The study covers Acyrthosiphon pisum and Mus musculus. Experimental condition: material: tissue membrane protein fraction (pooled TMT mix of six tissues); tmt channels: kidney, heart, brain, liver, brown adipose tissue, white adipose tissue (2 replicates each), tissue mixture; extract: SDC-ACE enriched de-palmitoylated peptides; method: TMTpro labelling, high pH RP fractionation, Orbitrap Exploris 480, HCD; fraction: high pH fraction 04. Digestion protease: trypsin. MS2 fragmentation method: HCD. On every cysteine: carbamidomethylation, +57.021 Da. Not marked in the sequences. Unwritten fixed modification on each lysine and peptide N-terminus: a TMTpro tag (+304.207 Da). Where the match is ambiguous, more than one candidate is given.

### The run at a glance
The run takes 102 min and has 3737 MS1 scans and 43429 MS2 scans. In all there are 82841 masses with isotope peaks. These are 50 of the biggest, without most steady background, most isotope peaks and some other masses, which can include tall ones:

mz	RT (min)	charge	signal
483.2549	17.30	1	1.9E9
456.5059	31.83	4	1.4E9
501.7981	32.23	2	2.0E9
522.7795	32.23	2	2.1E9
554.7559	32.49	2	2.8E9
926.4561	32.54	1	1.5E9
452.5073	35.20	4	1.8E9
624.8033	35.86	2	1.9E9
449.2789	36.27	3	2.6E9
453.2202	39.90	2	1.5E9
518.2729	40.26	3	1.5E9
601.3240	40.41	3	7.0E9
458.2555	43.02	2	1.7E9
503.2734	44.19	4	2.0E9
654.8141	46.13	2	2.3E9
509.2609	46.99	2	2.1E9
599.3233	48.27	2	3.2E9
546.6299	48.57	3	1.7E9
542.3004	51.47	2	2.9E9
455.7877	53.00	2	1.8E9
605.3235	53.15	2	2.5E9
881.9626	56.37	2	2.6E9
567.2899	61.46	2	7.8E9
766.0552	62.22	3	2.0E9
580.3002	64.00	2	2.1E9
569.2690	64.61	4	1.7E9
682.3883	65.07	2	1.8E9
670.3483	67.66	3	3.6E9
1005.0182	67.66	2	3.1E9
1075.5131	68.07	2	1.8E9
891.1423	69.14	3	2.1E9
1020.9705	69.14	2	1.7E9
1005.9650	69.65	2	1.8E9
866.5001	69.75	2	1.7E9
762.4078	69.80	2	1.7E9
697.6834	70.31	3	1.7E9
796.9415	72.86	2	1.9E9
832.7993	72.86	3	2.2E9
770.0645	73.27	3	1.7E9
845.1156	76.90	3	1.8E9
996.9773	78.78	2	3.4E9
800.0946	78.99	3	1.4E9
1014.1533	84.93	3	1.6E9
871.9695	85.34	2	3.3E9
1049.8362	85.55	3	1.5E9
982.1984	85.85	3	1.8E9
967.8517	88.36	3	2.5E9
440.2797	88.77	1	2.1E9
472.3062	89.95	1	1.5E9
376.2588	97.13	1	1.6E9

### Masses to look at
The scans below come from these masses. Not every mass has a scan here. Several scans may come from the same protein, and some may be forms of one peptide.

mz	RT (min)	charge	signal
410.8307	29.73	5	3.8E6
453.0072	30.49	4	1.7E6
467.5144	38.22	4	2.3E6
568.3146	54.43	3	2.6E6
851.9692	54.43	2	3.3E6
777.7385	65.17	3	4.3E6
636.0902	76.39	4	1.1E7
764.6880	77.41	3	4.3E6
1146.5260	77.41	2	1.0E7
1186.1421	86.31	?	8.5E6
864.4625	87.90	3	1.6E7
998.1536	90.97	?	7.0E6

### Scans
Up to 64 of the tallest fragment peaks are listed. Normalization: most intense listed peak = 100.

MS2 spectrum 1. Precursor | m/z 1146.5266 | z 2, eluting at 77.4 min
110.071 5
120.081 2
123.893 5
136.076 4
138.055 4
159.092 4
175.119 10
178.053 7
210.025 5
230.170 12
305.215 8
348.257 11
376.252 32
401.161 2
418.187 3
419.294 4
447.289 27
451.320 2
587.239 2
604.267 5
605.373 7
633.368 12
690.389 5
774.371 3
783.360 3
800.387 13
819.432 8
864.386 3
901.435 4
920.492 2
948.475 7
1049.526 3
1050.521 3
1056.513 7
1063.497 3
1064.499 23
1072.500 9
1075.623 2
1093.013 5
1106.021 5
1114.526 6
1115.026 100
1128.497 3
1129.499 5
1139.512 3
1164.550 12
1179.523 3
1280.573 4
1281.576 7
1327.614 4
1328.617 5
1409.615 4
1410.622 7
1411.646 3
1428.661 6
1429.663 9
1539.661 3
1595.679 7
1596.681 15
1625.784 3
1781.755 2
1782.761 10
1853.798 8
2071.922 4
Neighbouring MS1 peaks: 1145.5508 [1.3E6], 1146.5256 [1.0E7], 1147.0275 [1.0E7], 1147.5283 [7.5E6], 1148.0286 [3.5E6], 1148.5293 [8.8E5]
Peak identities: 136.076 imm(Y), 159.092 imm(W), 175.119 y1, 305.215 tag ion, 348.257 a1, 376.252 b1, 418.187 y3-CH4SO, 419.294 a2, 447.289 b2, 604.267 y4-CH4SO, 605.373 a3, 633.368 b3, 690.389 b4, 800.387 y6-CH4SO, 819.432 b5, 864.386 y6, 901.435 y7-CH4SO, 948.475 b6, 1049.526 b7, 1050.521 b7 isotope, 1064.499 y8-CH4SO, 1114.526 precursor-CH4SO++, 1128.497 y8, 1164.550 b8, 1179.523 y9-CH4SO, 1280.573 y10-CH4SO, 1281.576 y10-CH4SO isotope, 1327.614 b9, 1328.617 b9 isotope, 1409.615 y11-CH4SO, 1428.661 b10, 1429.663 b10 isotope, 1595.679 y13-CH4SO, 1781.755 y14-CH4SO
Potential peptides:
#1 AAWGEETDYTPVWCM(ox)R	confident, 98%
Protein: Uroporphyrinogen decarboxylase (Urod, P70697)

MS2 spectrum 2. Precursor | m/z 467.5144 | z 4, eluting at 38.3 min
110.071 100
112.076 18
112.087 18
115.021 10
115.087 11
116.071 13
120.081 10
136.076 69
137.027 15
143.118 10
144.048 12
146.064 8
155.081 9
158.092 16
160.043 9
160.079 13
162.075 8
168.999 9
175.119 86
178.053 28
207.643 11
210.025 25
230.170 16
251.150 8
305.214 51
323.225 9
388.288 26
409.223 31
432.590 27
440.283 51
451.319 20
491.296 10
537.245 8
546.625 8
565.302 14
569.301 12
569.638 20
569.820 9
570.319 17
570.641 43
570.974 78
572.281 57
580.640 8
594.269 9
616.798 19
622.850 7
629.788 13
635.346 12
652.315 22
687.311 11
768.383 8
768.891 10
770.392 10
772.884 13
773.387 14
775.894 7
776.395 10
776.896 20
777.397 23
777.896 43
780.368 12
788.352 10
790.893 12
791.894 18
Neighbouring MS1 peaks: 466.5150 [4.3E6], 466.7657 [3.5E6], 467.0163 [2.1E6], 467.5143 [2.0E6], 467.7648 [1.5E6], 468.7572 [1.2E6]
Peak identities: 112.087 imm(R-NH3), 136.076 imm(Y), 158.092 y1-NH3, 175.119 y1, 305.214 tag ion, 409.223 y3, 432.590 b6+++, 572.281 y4, 687.311 y5, 788.352 y6
Potential peptides:
#1 REGKTDYYAR	confident, 99%
Protein: Large ribosomal subunit protein uL18 (Rpl5, P47962)

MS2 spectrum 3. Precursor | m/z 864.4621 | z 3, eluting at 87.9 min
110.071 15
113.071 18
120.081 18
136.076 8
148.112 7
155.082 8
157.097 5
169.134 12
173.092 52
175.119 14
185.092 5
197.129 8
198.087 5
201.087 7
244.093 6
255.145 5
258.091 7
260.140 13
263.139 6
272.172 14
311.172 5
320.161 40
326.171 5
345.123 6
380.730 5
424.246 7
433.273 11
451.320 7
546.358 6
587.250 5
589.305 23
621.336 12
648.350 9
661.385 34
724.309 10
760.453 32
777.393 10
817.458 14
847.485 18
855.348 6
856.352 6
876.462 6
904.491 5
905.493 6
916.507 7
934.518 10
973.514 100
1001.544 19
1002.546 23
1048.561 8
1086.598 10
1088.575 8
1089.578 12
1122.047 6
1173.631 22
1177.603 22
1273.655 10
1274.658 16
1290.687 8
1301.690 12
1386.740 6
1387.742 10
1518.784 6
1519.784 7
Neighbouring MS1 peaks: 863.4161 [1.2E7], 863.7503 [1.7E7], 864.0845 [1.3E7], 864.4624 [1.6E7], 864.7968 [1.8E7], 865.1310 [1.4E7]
Peak identities: 169.134 internal-PV-CO, 175.119 y1, 197.129 internal-PV, 244.093 internal-NE, 326.171 internal-PVE, 433.273 b1, 546.358 b2, 648.350 y5, 661.385 b3, 760.453 b4, 777.393 y6, 847.485 b5, 876.462 y7, 916.507 b6-H2O, 934.518 b6, 973.514 y8, 1048.561 b7, 1086.598 y9, 1173.631 y10, 1177.603 b8, 1273.655 b9-NH3, 1274.658 b9-NH3 isotope, 1290.687 b9, 1301.690 y11
Potential peptides:
#1 QLDVSSNELQSLPVELCSLR	confident, 99%
Protein: Leucine-rich repeat and calponin homology domain-containing protein 4 (Lrch4, Q921G6)

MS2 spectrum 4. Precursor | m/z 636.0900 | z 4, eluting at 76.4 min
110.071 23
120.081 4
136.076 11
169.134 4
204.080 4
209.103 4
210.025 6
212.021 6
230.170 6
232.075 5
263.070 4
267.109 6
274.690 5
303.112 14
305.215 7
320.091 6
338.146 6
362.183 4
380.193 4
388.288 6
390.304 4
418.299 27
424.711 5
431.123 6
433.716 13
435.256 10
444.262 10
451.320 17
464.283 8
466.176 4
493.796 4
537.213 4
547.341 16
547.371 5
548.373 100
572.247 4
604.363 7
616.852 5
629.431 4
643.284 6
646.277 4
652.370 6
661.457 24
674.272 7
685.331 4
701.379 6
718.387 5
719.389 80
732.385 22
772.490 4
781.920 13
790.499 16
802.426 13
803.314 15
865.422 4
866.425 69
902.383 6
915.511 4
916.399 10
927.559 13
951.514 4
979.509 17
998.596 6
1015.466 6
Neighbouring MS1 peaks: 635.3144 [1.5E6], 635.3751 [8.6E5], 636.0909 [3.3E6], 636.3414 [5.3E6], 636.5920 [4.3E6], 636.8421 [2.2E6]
Peak identities: 110.071 imm(H), 136.076 imm(Y), 204.080 internal-CA-CO, 209.103 internal-AH, 232.075 internal-CA, 263.070 internal-DM(ox), 267.109 internal-HE, 274.690 y2++, 303.112 internal-CAA, 305.215 tag ion, 320.091 internal-GDM(ox), 338.146 internal-AHE, 362.183 internal-HEL-H2O, 380.193 internal-HEL, 390.304 a1, 418.299 b1, 451.320 y1, 464.283 y5++, 466.176 internal-CAAY, 547.341 b2, 548.373 y2, 604.363 b3, 616.852 y8++, 652.370 y9++, 661.457 y3, 701.379 b4-H2O, 719.389 b4, 732.385 y10++, 772.490 y4-H2O, 781.920 y11++, 790.499 y4, 802.426 b5-CH4SO, 866.425 b5, 915.511 b6-CH4SO, 927.559 y5, 951.514 a6, 979.509 b6, 998.596 y6
Potential peptides:
#1 IEGDM(ox)IVCAAYAHELPK	confident, 99%
Protein: Large ribosomal subunit protein uL18 (Rpl5, P47962)

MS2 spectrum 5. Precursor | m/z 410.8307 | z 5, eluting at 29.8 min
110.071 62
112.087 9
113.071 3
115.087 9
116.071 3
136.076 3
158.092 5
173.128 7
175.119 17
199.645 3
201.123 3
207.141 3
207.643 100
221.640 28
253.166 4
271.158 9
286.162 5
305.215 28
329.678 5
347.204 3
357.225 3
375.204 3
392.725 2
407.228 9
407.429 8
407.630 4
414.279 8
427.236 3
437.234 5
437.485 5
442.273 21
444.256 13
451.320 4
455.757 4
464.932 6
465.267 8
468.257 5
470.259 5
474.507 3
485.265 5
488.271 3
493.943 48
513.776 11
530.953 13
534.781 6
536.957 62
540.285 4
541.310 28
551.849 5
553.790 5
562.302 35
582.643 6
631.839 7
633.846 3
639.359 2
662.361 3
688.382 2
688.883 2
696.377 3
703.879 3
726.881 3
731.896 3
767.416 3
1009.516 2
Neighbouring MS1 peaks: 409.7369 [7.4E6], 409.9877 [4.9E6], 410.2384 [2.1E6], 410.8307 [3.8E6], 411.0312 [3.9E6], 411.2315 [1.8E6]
Peak identities: 110.071 imm(H), 112.087 imm(R-NH3), 158.092 y1-NH3, 173.128 internal-SL-CO, 175.119 y1, 201.123 internal-SL, 221.640 b1++, 271.158 y5++, 286.162 b2++, 305.215 tag ion, 329.678 b3++, 347.204 y3, 357.225 internal-SLR, 375.204 y11+++, 392.725 y7++, 407.228 precursor-H2O^5, 407.429 precursor-NH3^5, 407.630 precursor-NH3^5 isotope, 414.279 a1, 427.236 y12+++, 442.273 b1, 444.256 y4, 455.757 b5-NH3++, 464.932 y13+++, 465.267 y13+++ isotope, 485.265 y9++, 493.943 y14+++, 513.776 y10++, 536.957 y15+++, 541.310 y5, 553.790 y11-NH3++, 562.302 y11++, 631.839 y12-NH3++, 633.846 b9++, 688.382 y13-NH3++, 688.883 y13-NH3++ isotope, 731.896 y14-NH3++, 767.416 y7-NH3, 1009.516 y10-NH3
Potential peptides:
#1 HESLRPGGQSRPPTAR	confident, 99%
Protein: DCC-interacting protein 13-alpha (Appl1, Q8K3H0)

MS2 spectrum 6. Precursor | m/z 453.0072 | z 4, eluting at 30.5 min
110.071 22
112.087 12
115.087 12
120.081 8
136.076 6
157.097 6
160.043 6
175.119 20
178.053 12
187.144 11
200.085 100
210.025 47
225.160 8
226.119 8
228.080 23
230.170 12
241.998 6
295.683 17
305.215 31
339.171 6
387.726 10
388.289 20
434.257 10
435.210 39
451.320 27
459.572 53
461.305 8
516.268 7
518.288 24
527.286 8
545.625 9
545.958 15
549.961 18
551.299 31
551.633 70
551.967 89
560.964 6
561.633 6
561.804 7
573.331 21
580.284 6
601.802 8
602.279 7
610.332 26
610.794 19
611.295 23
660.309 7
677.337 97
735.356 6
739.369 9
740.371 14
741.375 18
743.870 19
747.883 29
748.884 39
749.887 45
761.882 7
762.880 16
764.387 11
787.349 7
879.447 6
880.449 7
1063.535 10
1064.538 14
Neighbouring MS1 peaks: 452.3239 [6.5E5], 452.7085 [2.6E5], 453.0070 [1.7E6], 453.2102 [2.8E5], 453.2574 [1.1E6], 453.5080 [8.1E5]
Peak identities: 112.087 imm(R-NH3), 295.683 b2++, 305.215 tag ion, 387.726 b4++, 434.257 b1, 451.320 y1, 516.268 b6++, 518.288 y6++, 561.804 y7++, 573.331 b2-NH3, 601.802 b8++, 610.332 y8++
Potential peptides:
#1 ERPSPCNGRK	probable, 90%
Protein: DDB1- and CUL4-associated factor 1 (Dcaf1, Q80TR8)

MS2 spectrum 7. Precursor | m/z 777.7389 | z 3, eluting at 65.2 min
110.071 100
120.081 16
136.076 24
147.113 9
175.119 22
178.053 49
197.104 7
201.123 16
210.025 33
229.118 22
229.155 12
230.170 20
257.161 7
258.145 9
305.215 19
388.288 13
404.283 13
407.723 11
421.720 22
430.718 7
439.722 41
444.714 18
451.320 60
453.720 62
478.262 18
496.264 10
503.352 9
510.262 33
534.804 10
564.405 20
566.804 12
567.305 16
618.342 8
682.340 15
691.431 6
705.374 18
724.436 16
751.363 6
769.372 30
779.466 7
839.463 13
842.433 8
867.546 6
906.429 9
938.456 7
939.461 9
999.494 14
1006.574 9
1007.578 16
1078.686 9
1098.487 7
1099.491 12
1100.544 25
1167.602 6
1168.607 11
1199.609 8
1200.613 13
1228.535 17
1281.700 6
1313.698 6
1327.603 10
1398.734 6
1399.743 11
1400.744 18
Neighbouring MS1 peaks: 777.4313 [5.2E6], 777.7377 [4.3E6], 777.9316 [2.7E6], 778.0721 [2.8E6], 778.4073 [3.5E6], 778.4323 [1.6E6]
Peak identities: 110.071 imm(H), 201.123 internal-VT, 305.215 tag ion, 444.714 b5-H2O++, 451.320 y1, 453.720 b5++, 510.262 b6++, 564.405 y2, 566.804 b7++, 567.305 b7++ isotope, 618.342 b3-CH4SO, 682.340 b3, 705.374 b4-CH4SO, 724.436 y3, 751.363 b4-H2O, 769.372 b4, 839.463 y4, 842.433 b5-CH4SO, 906.429 b5, 999.494 y5, 1100.544 y6, 1199.609 y7
Potential peptides:
#1 M(ox)TESHLLVTCDCLK	confident, 99%
Protein: DCC-interacting protein 13-alpha (Appl1, Q8K3H0)

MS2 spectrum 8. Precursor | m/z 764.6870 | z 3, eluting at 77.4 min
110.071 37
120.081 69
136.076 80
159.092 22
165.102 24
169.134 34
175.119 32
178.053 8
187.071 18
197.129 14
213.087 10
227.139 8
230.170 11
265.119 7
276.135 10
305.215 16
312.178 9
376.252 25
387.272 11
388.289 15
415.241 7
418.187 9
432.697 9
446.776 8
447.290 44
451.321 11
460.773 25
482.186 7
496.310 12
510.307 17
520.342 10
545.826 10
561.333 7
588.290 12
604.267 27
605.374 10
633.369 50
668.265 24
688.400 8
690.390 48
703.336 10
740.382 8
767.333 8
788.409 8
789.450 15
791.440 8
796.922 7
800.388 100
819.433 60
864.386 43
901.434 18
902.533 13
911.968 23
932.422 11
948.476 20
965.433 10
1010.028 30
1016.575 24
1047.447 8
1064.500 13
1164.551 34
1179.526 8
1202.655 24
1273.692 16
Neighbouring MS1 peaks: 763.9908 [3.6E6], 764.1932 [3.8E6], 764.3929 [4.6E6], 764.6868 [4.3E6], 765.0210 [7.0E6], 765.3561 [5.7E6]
Same neutral mass as scan 1, at another charge and at about the same time. Recurring here: scan 1's b2, b3, b4, b5, b6, b8, y1 and y6.
Peak identities: 136.076 imm(Y), 159.092 imm(W), 175.119 y1, 305.215 tag ion, 376.252 b1, 418.187 y3-CH4SO, 432.697 y6++, 447.290 b2, 482.186 y3, 604.267 y4-CH4SO, 605.374 a3, 633.369 b3, 668.265 y4, 690.390 b4, 703.336 y5-CH4SO, 767.333 y5, 791.440 a5, 800.388 y6-CH4SO, 819.433 b5, 864.386 y6, 901.434 y7-CH4SO, 948.476 b6, 965.433 y7, 1064.500 y8-CH4SO, 1164.551 b8, 1179.526 y9-CH4SO
Potential peptides:
#1 AAWGEETDYTPVWCM(ox)R	confident, 99%
Protein: Uroporphyrinogen decarboxylase (Urod, P70697)

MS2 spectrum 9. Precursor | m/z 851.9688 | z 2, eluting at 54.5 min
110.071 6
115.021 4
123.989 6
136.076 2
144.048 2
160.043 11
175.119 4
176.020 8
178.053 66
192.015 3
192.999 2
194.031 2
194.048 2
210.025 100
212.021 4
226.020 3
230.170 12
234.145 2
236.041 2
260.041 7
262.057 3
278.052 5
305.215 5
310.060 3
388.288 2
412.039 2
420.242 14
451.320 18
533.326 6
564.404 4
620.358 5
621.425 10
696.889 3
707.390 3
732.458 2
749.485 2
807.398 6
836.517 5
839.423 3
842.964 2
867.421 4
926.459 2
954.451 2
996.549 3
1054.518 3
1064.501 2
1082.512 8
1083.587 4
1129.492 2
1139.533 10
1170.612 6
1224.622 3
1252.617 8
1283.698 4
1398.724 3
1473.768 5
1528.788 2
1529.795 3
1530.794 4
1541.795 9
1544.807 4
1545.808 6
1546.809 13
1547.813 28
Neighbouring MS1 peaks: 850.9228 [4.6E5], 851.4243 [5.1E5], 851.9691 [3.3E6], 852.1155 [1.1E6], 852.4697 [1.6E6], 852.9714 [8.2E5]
Peak identities: 305.215 tag ion, 420.242 b1, 451.320 y1, 533.326 b2, 564.404 y2, 620.358 b3, 621.425 y3, 707.390 b4, 732.458 y4-NH3, 749.485 y4, 836.517 y5, 839.423 a5, 842.964 precursor-H2O++, 867.421 b5, 926.459 a6, 954.451 b6, 996.549 y6, 1054.518 a7, 1064.501 b7-H2O, 1082.512 b7, 1083.587 y7, 1139.533 b8, 1170.612 y8, 1224.622 a9, 1252.617 b9, 1283.698 y9
Potential peptides:
#1 DISSCSQGIK	confident, 99%
Protein: TBC1 domain family member 4 (Tbc1d4, Q8BYJ6)

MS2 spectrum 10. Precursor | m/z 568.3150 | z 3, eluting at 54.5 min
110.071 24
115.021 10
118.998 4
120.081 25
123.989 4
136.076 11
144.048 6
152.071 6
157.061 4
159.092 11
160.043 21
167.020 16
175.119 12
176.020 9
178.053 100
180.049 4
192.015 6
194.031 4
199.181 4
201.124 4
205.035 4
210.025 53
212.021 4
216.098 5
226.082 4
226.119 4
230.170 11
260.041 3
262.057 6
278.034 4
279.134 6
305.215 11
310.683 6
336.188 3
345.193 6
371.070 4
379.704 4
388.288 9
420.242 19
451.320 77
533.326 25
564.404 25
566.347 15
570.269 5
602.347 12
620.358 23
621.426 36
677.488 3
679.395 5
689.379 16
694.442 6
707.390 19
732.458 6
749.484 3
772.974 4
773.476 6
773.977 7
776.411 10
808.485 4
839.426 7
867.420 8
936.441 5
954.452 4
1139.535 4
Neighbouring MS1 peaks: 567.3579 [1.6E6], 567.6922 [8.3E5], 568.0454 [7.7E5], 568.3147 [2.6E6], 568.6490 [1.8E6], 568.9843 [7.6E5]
The same neutral mass as scan 9, at another charge and at about the same time. Recurring here: that scan's b4, b5, b6, b8, y1, y2, y3 and y4.
Peak identities: 305.215 tag ion, 420.242 b1, 451.320 y1, 533.326 b2, 564.404 y2, 602.347 b3-H2O, 620.358 b3, 621.426 y3, 679.395 a4, 689.379 b4-H2O, 707.390 b4, 732.458 y4-NH3, 749.484 y4, 839.426 a5, 867.420 b5, 936.441 b6-H2O, 954.452 b6, 1139.535 b8
Potential peptides:
#1 DISSCSQGIK	confident, 99%
Protein: TBC1 domain family member 4 (Tbc1d4, Q8BYJ6)

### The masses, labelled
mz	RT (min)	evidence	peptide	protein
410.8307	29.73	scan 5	HESLRPGGQSRPPTAR	Appl1
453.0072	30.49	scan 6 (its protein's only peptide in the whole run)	ERPSPCNGRK	Dcaf1 (rests on one peptide)
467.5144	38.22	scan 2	REGKTDYYAR	Rpl5
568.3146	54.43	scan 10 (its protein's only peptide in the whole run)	DISSCSQGIK	Tbc1d4 (rests on one peptide)
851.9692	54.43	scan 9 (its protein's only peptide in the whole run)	DISSCSQGIK	Tbc1d4 (rests on one peptide)
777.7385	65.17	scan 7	M(ox)TESHLLVTCDCLK	Appl1
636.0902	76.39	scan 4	IEGDM(ox)IVCAAYAHELPK	Rpl5
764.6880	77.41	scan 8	AAWGEETDYTPVWCM(ox)R	Urod
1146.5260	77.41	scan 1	AAWGEETDYTPVWCM(ox)R	Urod
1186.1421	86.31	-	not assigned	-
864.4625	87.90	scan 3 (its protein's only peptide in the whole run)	QLDVSSNELQSLPVELCSLR	Lrch4 (rests on one peptide)
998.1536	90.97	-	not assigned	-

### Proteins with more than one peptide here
- Scans 2 and 4: 2 peptides of Large ribosomal subunit protein uL18 (Rpl5, P47962). These scans cover residues 24-33 and 69-85 of its 297 residues.
- Scans 5 and 7: 2 peptides of DCC-interacting protein 13-alpha (Appl1, Q8K3H0). These scans cover residues 408-423 and 539-552 of its 707 residues.